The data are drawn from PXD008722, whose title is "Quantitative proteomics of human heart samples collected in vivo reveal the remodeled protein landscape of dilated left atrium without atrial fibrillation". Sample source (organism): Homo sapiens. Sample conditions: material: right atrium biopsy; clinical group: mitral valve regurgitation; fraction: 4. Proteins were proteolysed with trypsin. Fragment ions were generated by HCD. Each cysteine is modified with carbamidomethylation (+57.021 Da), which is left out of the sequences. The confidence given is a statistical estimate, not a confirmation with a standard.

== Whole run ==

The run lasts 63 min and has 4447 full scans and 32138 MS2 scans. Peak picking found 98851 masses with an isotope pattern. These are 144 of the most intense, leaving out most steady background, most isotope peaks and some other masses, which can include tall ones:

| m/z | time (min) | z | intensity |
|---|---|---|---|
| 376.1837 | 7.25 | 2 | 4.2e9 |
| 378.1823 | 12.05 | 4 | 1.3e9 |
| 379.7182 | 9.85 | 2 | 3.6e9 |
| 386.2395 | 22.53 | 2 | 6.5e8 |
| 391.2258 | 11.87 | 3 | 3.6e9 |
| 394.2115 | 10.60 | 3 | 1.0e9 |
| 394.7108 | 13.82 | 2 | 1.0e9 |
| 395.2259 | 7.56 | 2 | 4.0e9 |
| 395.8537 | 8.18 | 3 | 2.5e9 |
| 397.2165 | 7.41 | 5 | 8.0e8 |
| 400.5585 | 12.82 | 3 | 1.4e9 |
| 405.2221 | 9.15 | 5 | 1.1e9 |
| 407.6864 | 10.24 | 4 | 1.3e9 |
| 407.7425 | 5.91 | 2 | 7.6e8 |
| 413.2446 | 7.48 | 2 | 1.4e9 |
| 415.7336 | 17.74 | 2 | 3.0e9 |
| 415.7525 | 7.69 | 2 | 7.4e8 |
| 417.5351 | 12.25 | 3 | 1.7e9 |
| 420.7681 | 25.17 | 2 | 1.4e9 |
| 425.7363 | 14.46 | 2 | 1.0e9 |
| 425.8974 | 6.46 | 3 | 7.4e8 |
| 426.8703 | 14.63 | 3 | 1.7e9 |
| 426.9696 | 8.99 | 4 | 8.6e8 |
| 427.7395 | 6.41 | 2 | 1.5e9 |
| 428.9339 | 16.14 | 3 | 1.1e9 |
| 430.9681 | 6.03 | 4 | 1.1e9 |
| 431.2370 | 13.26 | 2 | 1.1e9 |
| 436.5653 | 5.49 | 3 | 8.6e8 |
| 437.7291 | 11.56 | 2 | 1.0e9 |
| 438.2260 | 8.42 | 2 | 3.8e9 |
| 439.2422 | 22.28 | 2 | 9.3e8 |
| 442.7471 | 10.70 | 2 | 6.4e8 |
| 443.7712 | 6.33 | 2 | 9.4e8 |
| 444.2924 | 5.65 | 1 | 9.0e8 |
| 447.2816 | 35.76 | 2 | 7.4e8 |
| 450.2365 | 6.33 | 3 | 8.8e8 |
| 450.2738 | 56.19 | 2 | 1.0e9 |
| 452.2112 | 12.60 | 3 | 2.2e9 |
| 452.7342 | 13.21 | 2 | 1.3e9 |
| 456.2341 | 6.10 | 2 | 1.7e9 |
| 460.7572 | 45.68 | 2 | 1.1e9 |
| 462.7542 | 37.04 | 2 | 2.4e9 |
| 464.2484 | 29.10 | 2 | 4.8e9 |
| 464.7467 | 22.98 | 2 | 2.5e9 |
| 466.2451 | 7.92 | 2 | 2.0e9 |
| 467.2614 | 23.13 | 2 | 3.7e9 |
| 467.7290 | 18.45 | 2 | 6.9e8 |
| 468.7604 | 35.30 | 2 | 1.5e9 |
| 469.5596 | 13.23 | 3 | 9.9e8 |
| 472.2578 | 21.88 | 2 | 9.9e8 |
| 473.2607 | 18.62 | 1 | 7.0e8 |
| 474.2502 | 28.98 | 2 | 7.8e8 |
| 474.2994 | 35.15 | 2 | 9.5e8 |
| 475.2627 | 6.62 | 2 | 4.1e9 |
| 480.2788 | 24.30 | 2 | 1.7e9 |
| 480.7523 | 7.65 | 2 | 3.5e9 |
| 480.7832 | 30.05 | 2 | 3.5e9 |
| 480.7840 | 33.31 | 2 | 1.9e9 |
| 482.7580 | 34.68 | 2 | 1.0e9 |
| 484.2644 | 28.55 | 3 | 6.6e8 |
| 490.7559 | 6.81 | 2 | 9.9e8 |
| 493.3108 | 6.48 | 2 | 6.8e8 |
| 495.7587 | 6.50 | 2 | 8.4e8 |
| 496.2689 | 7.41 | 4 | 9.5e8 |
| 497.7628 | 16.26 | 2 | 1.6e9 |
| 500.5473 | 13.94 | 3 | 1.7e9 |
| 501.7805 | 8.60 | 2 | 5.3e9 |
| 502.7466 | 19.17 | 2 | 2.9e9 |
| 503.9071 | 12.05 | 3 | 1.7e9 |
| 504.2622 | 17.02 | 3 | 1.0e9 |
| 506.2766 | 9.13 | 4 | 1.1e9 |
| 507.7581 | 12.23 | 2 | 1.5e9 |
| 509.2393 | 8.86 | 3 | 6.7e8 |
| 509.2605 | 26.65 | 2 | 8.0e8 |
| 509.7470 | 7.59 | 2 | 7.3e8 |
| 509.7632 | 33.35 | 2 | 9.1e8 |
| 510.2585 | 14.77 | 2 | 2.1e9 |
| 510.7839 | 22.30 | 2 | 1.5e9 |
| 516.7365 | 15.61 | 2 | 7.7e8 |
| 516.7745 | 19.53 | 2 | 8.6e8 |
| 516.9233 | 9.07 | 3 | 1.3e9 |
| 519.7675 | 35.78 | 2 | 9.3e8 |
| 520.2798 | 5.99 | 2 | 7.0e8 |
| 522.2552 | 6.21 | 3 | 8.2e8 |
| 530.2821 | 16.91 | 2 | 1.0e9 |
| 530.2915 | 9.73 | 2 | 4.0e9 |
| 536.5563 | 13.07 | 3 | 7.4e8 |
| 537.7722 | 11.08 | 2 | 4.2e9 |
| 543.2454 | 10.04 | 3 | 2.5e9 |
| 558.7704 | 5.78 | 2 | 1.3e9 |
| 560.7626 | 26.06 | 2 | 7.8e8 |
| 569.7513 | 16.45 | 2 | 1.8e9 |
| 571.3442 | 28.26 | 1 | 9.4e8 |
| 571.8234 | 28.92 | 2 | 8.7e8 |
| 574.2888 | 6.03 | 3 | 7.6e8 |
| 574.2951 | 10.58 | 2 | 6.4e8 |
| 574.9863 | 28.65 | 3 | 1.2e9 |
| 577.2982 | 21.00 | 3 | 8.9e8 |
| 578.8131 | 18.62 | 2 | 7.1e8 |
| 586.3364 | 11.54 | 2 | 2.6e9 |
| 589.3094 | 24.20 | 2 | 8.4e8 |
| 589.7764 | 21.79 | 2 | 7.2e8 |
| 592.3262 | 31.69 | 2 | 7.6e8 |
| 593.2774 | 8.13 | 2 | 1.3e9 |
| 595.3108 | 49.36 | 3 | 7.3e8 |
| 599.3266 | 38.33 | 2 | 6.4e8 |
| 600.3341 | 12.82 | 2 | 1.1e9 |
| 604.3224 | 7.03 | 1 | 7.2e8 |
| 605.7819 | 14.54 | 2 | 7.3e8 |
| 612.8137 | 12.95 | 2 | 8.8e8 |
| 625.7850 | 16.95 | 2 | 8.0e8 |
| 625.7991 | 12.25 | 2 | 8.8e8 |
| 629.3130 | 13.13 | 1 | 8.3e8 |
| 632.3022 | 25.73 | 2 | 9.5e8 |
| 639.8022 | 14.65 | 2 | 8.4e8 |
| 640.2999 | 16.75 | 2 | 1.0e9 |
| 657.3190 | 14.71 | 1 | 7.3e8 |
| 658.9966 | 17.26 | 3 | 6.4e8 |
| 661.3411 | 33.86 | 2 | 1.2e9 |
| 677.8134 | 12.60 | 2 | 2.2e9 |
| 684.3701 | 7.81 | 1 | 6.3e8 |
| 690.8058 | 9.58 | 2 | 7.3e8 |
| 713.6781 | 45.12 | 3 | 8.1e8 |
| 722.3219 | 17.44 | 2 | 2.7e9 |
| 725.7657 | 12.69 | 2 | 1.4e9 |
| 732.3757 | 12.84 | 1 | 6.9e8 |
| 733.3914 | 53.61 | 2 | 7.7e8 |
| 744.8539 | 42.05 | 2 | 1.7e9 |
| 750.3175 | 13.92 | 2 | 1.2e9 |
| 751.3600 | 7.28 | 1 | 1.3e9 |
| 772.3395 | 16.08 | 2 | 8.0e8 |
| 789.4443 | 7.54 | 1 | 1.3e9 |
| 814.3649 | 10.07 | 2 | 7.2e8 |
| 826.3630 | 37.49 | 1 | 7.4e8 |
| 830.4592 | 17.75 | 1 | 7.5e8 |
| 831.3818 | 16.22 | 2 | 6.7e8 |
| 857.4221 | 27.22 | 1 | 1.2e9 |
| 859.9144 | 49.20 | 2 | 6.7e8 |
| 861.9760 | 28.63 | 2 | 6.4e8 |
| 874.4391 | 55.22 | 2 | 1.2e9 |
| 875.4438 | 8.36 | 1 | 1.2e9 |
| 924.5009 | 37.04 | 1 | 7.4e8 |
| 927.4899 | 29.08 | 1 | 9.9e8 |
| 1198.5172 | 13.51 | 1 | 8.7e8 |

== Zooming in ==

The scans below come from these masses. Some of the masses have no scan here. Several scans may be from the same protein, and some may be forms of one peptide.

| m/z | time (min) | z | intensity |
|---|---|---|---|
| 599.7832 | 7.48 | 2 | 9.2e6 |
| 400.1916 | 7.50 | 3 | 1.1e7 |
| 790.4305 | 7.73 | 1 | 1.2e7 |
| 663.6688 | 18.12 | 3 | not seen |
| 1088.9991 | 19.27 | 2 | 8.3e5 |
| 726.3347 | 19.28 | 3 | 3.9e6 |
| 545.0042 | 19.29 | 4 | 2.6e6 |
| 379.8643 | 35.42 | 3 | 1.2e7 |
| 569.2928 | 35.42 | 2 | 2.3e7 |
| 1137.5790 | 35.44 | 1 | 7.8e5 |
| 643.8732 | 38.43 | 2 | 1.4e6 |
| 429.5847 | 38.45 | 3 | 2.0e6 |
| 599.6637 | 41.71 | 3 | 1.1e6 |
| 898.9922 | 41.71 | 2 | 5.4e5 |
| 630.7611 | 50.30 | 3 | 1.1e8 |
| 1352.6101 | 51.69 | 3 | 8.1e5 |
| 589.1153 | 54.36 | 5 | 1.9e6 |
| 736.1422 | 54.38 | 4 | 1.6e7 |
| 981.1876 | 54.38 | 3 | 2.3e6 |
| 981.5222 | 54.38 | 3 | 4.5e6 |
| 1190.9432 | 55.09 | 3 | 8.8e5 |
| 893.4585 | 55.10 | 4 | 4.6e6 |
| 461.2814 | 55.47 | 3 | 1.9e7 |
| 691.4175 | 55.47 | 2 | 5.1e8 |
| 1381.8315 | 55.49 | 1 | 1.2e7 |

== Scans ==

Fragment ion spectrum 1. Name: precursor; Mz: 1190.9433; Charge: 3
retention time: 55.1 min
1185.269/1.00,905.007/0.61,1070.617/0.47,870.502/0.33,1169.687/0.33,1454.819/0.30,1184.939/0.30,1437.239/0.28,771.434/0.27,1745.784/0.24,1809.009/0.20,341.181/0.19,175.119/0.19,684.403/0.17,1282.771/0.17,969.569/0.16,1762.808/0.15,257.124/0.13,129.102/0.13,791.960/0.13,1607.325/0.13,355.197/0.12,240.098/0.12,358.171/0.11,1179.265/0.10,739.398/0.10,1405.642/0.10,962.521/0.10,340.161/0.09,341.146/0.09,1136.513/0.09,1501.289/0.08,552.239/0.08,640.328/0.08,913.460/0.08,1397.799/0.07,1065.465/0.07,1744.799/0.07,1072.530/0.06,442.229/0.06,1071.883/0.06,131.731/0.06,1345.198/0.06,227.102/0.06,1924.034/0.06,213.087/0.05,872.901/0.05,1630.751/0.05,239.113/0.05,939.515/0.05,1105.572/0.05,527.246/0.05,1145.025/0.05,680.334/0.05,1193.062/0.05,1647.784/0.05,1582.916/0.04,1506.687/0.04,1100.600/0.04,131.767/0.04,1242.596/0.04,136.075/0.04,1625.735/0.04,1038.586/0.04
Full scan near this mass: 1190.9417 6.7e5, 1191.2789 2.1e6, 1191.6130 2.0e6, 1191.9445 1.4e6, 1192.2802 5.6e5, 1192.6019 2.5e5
Best hit: QQTPDKPSPNMFYIDPEKGDIVTVVSPALLDR (prob. 99%)
Protein: Cadherin-13 (CDH13, P55290)
Fragment ions: 175.119 (y1); 684.403 (y6); 771.434 (y7); 870.502 (y8); 969.569 (y9); 1070.617 (y10); 1169.687 (y11); 1282.771 (y12); 1397.799 (y13); 1454.819 (y14); 1582.916 (y15); 791.960 (y15^2+); 1809.009 (y17); 905.007 (y17^2+); 1924.034 (y18); 962.521 (y18^2+); 1100.600 (y20^2+); 1345.198 (y24^2+); 1437.239 (y26^2+); 1501.289 (y27^2+); 1607.325 (y29^2+); 1071.883 (y29^3+); 1105.572 (y30^3+); 257.124 (b2); 358.171 (b3); 1647.784 (b14); 1762.808 (b15); 1145.025 (b20^2+); 239.113 (b2-18); 240.098 (b2-17); 340.161 (b3-18); 341.146 (b3-17); 552.239 (b5-18); 680.334 (b6-18); 1630.751 (b14-17); 1744.799 (b15-18); 1745.784 (b15-17); 872.901 (b15-18^2+); 1136.513 (b20-17^2+); 1193.062 (b21-17^2+); 1242.596 (b22-17^2+); 1184.939 (p-18^3+); 1185.269 (p-17^3+); 213.087 (internal PD); 227.102 (internal PE); 341.181 (internal PDK); 355.197 (internal PEK); 442.229 (internal TPDK); 527.246 (internal PEKGD); 640.328 (internal PEKGDI); 136.075 (imm(Y))

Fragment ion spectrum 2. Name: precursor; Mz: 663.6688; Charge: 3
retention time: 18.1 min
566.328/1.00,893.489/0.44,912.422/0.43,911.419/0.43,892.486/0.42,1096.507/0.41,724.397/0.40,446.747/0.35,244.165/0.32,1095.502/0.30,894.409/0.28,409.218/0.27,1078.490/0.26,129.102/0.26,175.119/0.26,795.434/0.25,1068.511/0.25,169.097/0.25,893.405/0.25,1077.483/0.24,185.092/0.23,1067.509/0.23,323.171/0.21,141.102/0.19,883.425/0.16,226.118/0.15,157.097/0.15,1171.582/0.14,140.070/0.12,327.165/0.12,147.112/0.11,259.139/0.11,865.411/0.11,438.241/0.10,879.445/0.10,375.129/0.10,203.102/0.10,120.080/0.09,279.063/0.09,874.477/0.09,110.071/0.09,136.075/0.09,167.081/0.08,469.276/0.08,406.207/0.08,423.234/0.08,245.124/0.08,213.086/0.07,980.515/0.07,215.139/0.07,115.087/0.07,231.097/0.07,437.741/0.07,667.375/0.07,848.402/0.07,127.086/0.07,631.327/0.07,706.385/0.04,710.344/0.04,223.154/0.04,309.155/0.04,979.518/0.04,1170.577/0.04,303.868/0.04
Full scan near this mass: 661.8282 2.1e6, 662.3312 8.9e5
Best hit: ETPRPEGGSPSPAGTPPQPK as its M+2 isotope (prob. 99%)
Protein: Junctophilin-2 (JPH2, Q9BR39)
Fragment ions: 147.112 (y1); 244.165 (y2); 469.276 (y4); 566.328 (y5); 667.375 (y6); 724.397 (y7); 795.434 (y8); 892.486 (y9); 446.747 (y9^2+); 979.518 (y10); 231.097 (b2); 710.344 (b6); 911.419 (b9); 1095.502 (b11); 129.102 (y1-18); 706.385 (y7-18); 874.477 (y9-18); 437.741 (y9-18^2+); 213.086 (b2-18); 893.405 (b9-18); 1077.483 (b11-18); 912.422 (b19-17^2+); 203.102 (a2); 883.425 (a9); 1067.509 (a11); 141.102 (internal PA-28); 157.097 (internal SP-28); 167.081 (internal SP-18); 169.097 (internal PA); 185.092 (internal SP); 226.118 (internal PQ); 323.171 (internal PPQ); 327.165 (internal PAGT); 438.241 (y9-18^2+ 13C); 893.489 (y9 13C); 894.409 (b9-18 13C); 980.515 (y10 13C); 1068.511 (a11 13C); 1078.490 (b11-18 13C); 1096.507 (b11 13C)

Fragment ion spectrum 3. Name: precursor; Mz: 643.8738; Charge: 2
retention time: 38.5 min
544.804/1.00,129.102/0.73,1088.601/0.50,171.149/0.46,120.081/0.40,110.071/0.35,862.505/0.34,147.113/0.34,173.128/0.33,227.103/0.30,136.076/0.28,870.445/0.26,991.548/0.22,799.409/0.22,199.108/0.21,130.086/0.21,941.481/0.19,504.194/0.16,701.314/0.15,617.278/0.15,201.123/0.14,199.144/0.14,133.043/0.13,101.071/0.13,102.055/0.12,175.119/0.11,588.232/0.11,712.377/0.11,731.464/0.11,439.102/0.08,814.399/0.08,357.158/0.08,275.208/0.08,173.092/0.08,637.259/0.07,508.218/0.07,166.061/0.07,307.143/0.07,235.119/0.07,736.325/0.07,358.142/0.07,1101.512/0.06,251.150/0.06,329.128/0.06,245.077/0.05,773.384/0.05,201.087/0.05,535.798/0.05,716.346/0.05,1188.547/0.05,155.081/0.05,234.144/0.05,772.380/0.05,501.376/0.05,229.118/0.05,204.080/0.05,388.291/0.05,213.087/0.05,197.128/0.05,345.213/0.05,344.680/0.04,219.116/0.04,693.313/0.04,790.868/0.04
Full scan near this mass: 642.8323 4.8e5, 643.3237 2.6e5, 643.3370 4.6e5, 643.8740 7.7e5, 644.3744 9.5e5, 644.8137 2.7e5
Best hit: VVPEMTEILKK (prob. 99%)
Protein: Electron transfer flavoprotein subunit alpha, mitochondrial (ETFA, P13804)
Fragment ions: 147.113 (y1); 275.208 (y2); 388.291 (y3); 501.376 (y4); 731.464 (y6); 862.505 (y7); 991.548 (y8); 1088.601 (y9); 544.804 (y9^2+); 199.144 (b2); 129.102 (y1-18); 130.086 (y1-17); 535.798 (y9-18^2+); 171.149 (a2); 358.142 (internal PEM); 588.232 (internal PEMTE); 701.314 (internal PEMTEI); 102.055 (imm(E))

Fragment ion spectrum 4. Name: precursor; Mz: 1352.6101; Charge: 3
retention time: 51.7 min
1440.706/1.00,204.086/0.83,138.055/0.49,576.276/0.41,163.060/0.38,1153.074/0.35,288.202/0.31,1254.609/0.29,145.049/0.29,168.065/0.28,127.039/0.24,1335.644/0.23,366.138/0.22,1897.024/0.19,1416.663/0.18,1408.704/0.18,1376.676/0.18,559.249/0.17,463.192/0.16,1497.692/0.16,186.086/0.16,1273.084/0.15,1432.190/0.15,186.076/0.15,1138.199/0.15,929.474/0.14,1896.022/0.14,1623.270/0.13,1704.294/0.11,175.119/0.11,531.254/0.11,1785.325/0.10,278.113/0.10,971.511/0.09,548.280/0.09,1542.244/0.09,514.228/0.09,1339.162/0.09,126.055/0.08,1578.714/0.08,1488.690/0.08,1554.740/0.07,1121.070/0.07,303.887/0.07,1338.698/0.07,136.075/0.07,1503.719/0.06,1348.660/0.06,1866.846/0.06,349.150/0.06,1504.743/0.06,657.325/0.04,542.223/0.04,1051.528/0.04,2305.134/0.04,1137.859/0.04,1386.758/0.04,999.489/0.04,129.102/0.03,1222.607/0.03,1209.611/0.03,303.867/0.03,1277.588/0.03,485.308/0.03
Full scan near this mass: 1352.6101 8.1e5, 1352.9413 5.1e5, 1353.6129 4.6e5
Best hit: ANYNLPIMVTDSGKPPM[+15.9949]TN[+1378.4757]ITDLR (prob. 90%)
Protein: Cadherin-13 (CDH13, P55290)
Fragment ions: 175.119 (y1); 288.202 (y2); 1051.528 (y19^2+); 186.086 (b2); 349.150 (b3); 463.192 (b4); 576.276 (b5); 1504.743 (b14); 559.249 (b5-17); 999.489 (b9-17); 548.280 (a5); 138.055 (oxonium HexNAc fragment); 168.065 (oxonium HexNAc-2H2O); 186.076 (oxonium HexNAc-H2O); 204.086 (oxonium HexNAc); 366.138 (oxonium HexHexNAc); 1339.162 (Y0^2+); 1440.706 (Y1^2+); 1542.244 (Y2^2+); 1623.270 (Y3^2+); 1704.294 (Y4^2+); 1785.325 (Y5^2+); 278.113 (internal NY); 657.325 (internal PIMVTD); 136.075 (imm(Y))

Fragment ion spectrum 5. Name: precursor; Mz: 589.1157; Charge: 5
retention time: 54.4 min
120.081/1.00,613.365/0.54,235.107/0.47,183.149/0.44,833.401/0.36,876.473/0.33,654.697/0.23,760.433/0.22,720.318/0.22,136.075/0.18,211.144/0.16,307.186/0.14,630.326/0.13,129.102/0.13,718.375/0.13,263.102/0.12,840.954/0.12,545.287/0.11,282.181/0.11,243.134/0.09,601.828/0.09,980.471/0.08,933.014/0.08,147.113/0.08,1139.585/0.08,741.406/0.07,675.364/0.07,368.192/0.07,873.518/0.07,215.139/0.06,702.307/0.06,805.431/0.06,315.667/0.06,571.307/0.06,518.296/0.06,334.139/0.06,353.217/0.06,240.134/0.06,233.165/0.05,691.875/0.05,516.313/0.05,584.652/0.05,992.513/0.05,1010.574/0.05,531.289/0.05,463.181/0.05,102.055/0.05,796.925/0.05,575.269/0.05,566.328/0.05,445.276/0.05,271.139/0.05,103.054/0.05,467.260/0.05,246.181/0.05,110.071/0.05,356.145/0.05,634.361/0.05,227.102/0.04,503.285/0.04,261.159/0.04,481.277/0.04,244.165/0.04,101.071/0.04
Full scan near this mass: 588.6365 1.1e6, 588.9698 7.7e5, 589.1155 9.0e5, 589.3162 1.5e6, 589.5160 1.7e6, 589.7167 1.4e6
Best hit: DFAEKELFPIAAQVDKEHLFPAAQVK (prob. 99%)
Protein: Short-chain specific acyl-CoA dehydrogenase, mitochondrial (ACADS, P16219)
Fragment ions: 147.113 (y1); 246.181 (y2); 445.276 (y4); 516.313 (y5); 613.365 (y6); 307.186 (y6^2+); 760.433 (y7); 873.518 (y8); 1010.574 (y9); 634.361 (y11^2+); 691.875 (y12^2+); 741.406 (y13^2+); 805.431 (y14^2+); 840.954 (y15^2+); 876.473 (y16^2+); 584.652 (y16^3+); 933.014 (y17^2+); 654.697 (y18^3+); 263.102 (b2); 334.139 (b3); 463.181 (b4); 720.318 (b6); 833.401 (b7); 980.471 (b8); 129.102 (y1-18); 796.925 (y14-17^2+); 702.307 (b6-18); 235.107 (a2); 183.149 (internal PI-28); 211.144 (internal PI); 215.139 (internal EL-28); 233.165 (internal LF-28); 240.134 (internal PAA); 243.134 (internal EL); 261.159 (internal LF); 271.139 (internal AAQ); 282.181 (internal PIA); 353.217 (internal PIAA); 368.192 (internal PAAQ); 467.260 (internal PAAQV); 481.277 (internal PIAAQ); 518.296 (internal KELF); 101.071 (imm(Q)); 102.055 (imm(E)); 110.071 (imm(H)); 120.081 (imm(F))

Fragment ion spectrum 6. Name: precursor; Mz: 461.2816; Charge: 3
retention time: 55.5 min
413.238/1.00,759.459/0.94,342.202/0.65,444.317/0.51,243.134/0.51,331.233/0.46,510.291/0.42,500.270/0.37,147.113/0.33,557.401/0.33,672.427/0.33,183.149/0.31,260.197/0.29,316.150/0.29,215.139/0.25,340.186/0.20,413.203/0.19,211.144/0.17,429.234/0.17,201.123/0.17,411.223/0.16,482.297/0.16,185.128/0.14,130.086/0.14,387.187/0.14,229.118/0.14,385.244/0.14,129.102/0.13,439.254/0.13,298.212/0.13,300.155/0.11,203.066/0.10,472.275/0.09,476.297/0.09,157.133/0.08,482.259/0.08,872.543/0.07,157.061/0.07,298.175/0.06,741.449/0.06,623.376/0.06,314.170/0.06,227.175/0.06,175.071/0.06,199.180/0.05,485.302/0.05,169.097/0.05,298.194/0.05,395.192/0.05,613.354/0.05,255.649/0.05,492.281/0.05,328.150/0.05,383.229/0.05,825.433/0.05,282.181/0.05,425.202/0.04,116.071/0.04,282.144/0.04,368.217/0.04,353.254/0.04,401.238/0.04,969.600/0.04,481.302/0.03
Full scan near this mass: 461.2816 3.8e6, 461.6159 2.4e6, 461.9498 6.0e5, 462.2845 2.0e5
Best hit: LEVAPISDIIAIK (prob. 99%)
Protein: Electron transfer flavoprotein subunit alpha, mitochondrial (ETFA, P13804)
Fragment ions: 147.113 (y1); 260.197 (y2); 331.233 (y3); 444.317 (y4); 557.401 (y5); 672.427 (y6); 759.459 (y7); 872.543 (y8); 969.600 (y9); 485.302 (y9^2+); 243.134 (b2); 342.202 (b3); 413.238 (b4); 510.291 (b5); 623.376 (b6); 825.433 (b8); 129.102 (y1-18); 130.086 (y1-17); 741.449 (y7-18); 476.297 (y9-18^2+); 492.281 (b5-18); 215.139 (a2); 385.244 (a4); 482.297 (a5); 157.133 (internal IA-28); 169.097 (internal AP); 175.071 (internal SD-28); 183.149 (internal PI-28); 185.128 (internal IA); 199.180 (internal II-28); 201.123 (internal IS); 203.066 (internal SD); 211.144 (internal PI); 227.175 (internal II); 229.118 (internal EV); 282.144 (internal EVA-18); 282.181 (internal API); 298.175 (internal PIS); 298.212 (internal IIA); 300.155 (internal EVA); 316.150 (internal ISD); 413.203 (internal PISD); 429.234 (internal ISDI)

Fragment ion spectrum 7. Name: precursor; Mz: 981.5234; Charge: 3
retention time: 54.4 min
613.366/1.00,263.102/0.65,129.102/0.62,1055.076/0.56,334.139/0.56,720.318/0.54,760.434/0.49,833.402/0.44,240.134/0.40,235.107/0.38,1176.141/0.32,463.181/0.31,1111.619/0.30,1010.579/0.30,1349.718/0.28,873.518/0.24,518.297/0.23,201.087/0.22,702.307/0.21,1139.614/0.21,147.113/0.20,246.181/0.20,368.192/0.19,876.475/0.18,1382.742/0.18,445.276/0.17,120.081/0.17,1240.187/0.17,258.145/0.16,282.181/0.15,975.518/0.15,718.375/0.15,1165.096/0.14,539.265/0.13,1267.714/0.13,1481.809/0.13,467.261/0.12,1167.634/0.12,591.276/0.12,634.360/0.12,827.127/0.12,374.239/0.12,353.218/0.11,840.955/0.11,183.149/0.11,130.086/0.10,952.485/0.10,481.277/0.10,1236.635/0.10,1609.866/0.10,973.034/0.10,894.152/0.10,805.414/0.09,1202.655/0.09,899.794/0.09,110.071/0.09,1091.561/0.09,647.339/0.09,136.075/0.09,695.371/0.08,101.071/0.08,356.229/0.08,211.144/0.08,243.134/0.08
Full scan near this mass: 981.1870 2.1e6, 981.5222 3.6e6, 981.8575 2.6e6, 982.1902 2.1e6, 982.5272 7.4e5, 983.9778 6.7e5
Best hit: DFAEKELFPIAAQVDKEHLFPAAQVK as its M+1 isotope (prob. 99%)
Protein: Short-chain specific acyl-CoA dehydrogenase, mitochondrial (ACADS, P16219)
Fragment ions: 147.113 (y1); 246.181 (y2); 374.239 (y3); 445.276 (y4); 613.366 (y6); 760.434 (y7); 873.518 (y8); 1010.579 (y9); 1139.614 (y10); 1267.714 (y11); 634.360 (y11^2+); 1382.742 (y12); 1481.809 (y13); 1609.866 (y14); 840.955 (y15^2+); 876.475 (y16^2+); 1055.076 (y19^2+); 1111.619 (y20^2+); 1176.141 (y21^2+); 1240.187 (y22^2+); 263.102 (b2); 334.139 (b3); 463.181 (b4); 591.276 (b5); 720.318 (b6); 833.402 (b7); 539.265 (b9^2+); 1091.561 (b19^2+); 1165.096 (b20^2+); 129.102 (y1-18); 130.086 (y1-17); 356.229 (y3-18); 973.034 (y18-17^2+); 1167.634 (y21-17^2+); 702.307 (b6-18); 235.107 (a2); 975.518 (p-17^3+); 183.149 (internal PI-28); 201.087 (internal AE); 211.144 (internal PI); 240.134 (internal PAA); 243.134 (internal EL); 258.145 (internal EK); 282.181 (internal PIA); 353.218 (internal PIAA); 368.192 (internal PAAQ); 467.261 (internal PAAQV); 481.277 (internal PIAAQ); 518.297 (internal KELF); 101.071 (imm(Q)); 110.071 (imm(H)); 120.081 (imm(F))

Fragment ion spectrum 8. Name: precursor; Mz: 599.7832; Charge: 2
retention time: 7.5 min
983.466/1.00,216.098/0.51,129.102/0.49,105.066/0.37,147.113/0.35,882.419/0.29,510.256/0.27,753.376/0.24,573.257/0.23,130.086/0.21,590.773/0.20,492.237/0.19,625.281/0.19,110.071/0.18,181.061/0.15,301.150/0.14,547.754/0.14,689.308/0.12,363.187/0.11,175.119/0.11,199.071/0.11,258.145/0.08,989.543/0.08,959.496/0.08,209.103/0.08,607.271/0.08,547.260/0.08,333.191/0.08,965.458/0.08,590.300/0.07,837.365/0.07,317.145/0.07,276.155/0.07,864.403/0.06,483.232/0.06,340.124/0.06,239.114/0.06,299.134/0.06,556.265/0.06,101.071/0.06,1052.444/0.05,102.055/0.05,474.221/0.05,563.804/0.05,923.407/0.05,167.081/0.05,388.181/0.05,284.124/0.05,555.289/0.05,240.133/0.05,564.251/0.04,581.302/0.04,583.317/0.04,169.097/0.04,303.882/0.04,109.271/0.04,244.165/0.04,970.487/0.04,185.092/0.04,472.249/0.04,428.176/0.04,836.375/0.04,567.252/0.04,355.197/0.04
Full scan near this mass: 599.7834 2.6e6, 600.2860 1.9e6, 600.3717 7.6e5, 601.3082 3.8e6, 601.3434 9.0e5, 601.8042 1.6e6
Best hit: SQTEKDFSEK (prob. 99%)
Protein: Iron-sulfur cluster co-chaperone protein HscB (HSCB, Q8IWL3)
Fragment ions: 147.113 (y1); 276.155 (y2); 363.187 (y3); 510.256 (y4); 625.281 (y5); 753.376 (y6); 882.419 (y7); 983.466 (y8); 492.237 (y8^2+); 556.265 (y9^2+); 216.098 (b2); 317.145 (b3); 689.308 (b6); 836.375 (b7); 923.407 (b8); 1052.444 (b9); 129.102 (y1-18); 130.086 (y1-17); 258.145 (y2-18); 607.271 (y5-18); 864.403 (y7-18); 965.458 (y8-18); 483.232 (y8-18^2+); 547.260 (y9-18^2+); 547.754 (y9-17^2+); 199.071 (b2-17); 299.134 (b3-18); 428.176 (b4-18); 590.773 (p-18^2+); 474.221 (internal TEKD); 101.071 (imm(Q)); 102.055 (imm(E))

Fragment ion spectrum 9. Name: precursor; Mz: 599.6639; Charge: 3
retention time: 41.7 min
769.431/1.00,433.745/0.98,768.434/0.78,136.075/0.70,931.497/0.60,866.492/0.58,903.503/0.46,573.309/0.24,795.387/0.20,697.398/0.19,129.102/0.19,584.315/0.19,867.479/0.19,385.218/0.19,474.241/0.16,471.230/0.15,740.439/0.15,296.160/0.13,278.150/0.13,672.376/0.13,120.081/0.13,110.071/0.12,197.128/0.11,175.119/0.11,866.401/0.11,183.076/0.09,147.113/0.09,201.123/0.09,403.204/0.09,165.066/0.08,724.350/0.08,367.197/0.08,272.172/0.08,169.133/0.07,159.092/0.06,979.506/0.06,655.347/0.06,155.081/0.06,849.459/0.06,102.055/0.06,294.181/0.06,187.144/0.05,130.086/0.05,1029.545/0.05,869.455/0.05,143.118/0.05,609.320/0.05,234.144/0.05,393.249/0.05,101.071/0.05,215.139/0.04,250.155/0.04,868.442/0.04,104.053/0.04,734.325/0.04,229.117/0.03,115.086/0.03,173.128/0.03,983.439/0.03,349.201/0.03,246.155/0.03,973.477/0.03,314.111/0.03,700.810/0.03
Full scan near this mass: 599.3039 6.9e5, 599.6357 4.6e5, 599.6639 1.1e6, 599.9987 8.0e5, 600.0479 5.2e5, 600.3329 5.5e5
Best hit: ARGADILAYPPVVAGGNR (prob. 99%)
Protein: Xaa-Pro aminopeptidase 3 (XPNPEP3, Q9NQH7)
Fragment ions: 175.119 (y1); 403.204 (y4); 474.241 (y5); 573.309 (y6); 672.376 (y7); 769.431 (y8); 385.218 (y8^2+); 433.745 (y9^2+); 1029.545 (y10); 471.230 (b5); 584.315 (b6); 697.398 (b7); 349.201 (b7^2+); 768.434 (b8); 931.497 (b9); 655.347 (y7-17); 849.459 (y9-17); 740.439 (a8); 903.503 (a9); 169.133 (internal PV-28); 197.128 (internal PV); 201.123 (internal DI-28); 229.117 (internal DI); 294.181 (internal PPV); 393.249 (internal PPVV); 136.075 (imm(Y))

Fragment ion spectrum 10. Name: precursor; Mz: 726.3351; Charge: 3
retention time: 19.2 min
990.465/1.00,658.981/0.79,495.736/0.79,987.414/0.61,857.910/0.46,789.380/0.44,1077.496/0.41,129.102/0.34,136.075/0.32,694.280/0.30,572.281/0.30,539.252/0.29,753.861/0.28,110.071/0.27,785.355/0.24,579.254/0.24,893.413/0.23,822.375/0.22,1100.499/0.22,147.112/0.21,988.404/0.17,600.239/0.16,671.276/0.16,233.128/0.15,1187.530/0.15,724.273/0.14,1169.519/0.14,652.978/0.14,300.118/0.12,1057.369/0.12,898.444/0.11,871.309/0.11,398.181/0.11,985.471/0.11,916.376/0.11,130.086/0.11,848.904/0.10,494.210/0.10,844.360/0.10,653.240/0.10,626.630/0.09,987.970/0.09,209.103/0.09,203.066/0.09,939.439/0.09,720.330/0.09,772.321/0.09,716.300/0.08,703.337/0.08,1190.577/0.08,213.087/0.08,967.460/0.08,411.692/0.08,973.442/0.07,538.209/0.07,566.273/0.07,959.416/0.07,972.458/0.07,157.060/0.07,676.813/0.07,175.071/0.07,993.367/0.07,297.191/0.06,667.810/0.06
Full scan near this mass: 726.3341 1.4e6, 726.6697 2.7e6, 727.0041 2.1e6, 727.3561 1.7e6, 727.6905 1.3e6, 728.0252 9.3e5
Best hit: SDPYHATSGALSPAKDCGSQK (prob. 99%)
Protein: Gap junction alpha-1 protein (GJA1, P17302)
Fragment ions: 147.112 (y1); 579.254 (y5); 694.280 (y6); 822.375 (y7); 411.692 (y7^2+); 893.413 (y8); 990.465 (y9); 495.736 (y9^2+); 1077.496 (y10); 539.252 (y10^2+); 1190.577 (y11); 703.337 (y14^2+); 753.861 (y15^2+); 789.380 (y16^2+); 857.910 (y17^2+); 939.439 (y18^2+); 626.630 (y18^3+); 987.970 (y19^2+); 658.981 (y19^3+); 203.066 (b2); 300.118 (b3); 600.239 (b5); 671.276 (b6); 772.321 (b7); 916.376 (b9); 987.414 (b10); 494.210 (b10^2+); 1100.499 (b11); 1187.530 (b12); 129.102 (y1-18); 130.086 (y1-17); 972.458 (y9-18); 973.442 (y9-17); 848.904 (y17-18^2+); 1169.519 (b12-18); 175.071 (a2); 959.416 (a10); 720.330 (p-18^3+); 209.103 (internal HA); 213.087 (internal DP); 297.191 (internal PAK); 398.181 (internal PYH); 110.071 (imm(H)); 136.075 (imm(Y))

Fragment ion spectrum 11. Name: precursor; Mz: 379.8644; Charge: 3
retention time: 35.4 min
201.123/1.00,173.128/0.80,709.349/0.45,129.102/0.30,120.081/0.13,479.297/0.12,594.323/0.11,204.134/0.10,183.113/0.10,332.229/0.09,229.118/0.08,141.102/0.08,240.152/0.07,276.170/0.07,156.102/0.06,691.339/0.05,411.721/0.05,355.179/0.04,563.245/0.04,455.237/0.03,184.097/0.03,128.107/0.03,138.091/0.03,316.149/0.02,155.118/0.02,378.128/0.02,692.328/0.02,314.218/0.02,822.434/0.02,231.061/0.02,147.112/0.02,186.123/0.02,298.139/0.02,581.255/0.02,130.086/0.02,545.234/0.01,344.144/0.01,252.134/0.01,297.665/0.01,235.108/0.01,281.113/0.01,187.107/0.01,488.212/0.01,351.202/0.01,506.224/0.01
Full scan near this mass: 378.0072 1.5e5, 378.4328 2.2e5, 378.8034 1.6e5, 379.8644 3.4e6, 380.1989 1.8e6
Best hit: DLSLDDFKGK (prob. 99%)
Protein: Thioredoxin-dependent peroxide reductase, mitochondrial (PRDX3, P30048)
Fragment ions: 147.112 (y1); 204.134 (y2); 332.229 (y3); 479.297 (y4); 240.152 (y4^2+); 594.323 (y5); 297.665 (y5^2+); 709.349 (y6); 355.179 (y6^2+); 822.434 (y7); 411.721 (y7^2+); 455.237 (y8^2+); 229.118 (b2); 316.149 (b3); 129.102 (y1-18); 130.086 (y1-17); 186.123 (y2-18); 187.107 (y2-17); 314.218 (y3-18); 691.339 (y6-18); 692.328 (y6-17); 298.139 (b3-18); 201.123 (a2); 231.061 (internal DD); 276.170 (internal FK); 344.144 (internal LDD); 378.128 (internal DDF); 506.224 (internal DDFK); 120.081 (imm(F))

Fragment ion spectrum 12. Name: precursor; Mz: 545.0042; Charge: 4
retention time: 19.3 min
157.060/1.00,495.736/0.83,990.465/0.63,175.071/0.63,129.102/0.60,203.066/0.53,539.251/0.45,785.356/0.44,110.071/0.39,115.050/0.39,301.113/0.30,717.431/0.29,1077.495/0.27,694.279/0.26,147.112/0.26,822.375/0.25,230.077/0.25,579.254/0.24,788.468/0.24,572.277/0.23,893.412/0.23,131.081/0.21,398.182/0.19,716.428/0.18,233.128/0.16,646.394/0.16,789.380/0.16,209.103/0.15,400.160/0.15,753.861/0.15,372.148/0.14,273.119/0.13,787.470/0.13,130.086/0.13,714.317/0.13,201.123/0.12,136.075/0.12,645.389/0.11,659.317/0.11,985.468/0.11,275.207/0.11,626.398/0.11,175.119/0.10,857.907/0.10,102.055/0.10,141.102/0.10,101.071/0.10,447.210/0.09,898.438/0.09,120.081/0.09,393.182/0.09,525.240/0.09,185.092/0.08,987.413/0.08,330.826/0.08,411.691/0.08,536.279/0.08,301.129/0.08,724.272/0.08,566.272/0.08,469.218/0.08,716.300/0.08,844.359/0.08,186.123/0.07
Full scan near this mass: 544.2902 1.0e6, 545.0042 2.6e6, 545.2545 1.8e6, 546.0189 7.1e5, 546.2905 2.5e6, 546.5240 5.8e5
Same neutral mass as scan 10, in a different charge state and at about the same time. Shared peaks include that scan's y8, y9, y9^2+, y10, y10^2+, y15^2+, y16^2+ and y17^2+.
Best hit: SDPYHATSGALSPAKDCGSQK (prob. 99%)
Protein: Gap junction alpha-1 protein (GJA1, P17302)
Fragment ions: 147.112 (y1); 579.254 (y5); 694.279 (y6); 822.375 (y7); 411.691 (y7^2+); 893.412 (y8); 447.210 (y8^2+); 990.465 (y9); 495.736 (y9^2+); 330.826 (y9^3+); 1077.495 (y10); 539.251 (y10^2+); 753.861 (y15^2+); 789.380 (y16^2+); 857.907 (y17^2+); 572.277 (y17^3+); 203.066 (b2); 987.413 (b10); 129.102 (y1-18); 130.086 (y1-17); 175.071 (a2); 185.092 (internal SP); 201.123 (internal LS); 209.103 (internal HA); 273.119 (internal GSQ); 301.129 (internal YH); 398.182 (internal PYH); 469.218 (internal PYHA); 101.071 (imm(Q)); 110.071 (imm(H)); 136.075 (imm(Y))

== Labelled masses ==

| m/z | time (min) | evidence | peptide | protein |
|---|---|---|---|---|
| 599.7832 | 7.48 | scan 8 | SQTEKDFSEK | HSCB |
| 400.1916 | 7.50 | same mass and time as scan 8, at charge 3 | SQTEKDFSEK | HSCB |
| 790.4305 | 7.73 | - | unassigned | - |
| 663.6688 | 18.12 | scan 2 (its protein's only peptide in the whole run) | ETPRPEGGSPSPAGTPPQPK as its M+2 isotope | JPH2 (rests on one peptide) |
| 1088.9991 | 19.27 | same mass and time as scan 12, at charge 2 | SDPYHATSGALSPAKDCGSQK | GJA1 |
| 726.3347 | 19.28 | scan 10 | SDPYHATSGALSPAKDCGSQK | GJA1 |
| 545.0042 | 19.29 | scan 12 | SDPYHATSGALSPAKDCGSQK | GJA1 |
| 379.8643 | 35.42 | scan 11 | DLSLDDFKGK | PRDX3 |
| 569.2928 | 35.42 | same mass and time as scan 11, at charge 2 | DLSLDDFKGK | PRDX3 |
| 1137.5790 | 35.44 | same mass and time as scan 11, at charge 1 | DLSLDDFKGK | PRDX3 |
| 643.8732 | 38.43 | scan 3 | VVPEMTEILKK | ETFA |
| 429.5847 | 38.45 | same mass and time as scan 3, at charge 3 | VVPEMTEILKK | ETFA |
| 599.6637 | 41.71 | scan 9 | ARGADILAYPPVVAGGNR | XPNPEP3 |
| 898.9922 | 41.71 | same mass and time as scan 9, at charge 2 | ARGADILAYPPVVAGGNR | XPNPEP3 |
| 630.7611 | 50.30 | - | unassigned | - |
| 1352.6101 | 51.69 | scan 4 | ANYNLPIMVTDSGKPPM[+15.9949]TN[+1378.4757]ITDLR | CDH13 |
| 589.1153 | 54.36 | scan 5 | DFAEKELFPIAAQVDKEHLFPAAQVK | ACADS |
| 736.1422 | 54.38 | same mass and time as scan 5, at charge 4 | DFAEKELFPIAAQVDKEHLFPAAQVK | ACADS |
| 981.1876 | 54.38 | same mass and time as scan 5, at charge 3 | DFAEKELFPIAAQVDKEHLFPAAQVK | ACADS |
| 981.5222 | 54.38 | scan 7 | DFAEKELFPIAAQVDKEHLFPAAQVK as its M+1 isotope | ACADS |
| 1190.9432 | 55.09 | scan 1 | QQTPDKPSPNMFYIDPEKGDIVTVVSPALLDR | CDH13 |
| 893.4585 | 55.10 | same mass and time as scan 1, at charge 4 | QQTPDKPSPNMFYIDPEKGDIVTVVSPALLDR | CDH13 |
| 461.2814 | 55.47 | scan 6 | LEVAPISDIIAIK | ETFA |
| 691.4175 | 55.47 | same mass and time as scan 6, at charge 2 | LEVAPISDIIAIK | ETFA |
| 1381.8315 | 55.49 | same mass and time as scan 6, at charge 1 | LEVAPISDIIAIK | ETFA |

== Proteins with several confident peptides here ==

- Scans 1 and 4: 2 peptides of Cadherin-13 (CDH13, P55290). These scans cover residues 288-319 and 653-676 of its 713 residues.
- Scans 3 and 6: 2 peptides of Electron transfer flavoprotein subunit alpha, mitochondrial (ETFA, P13804). These scans cover residues 127-139 and 322-332 of its 333 residues.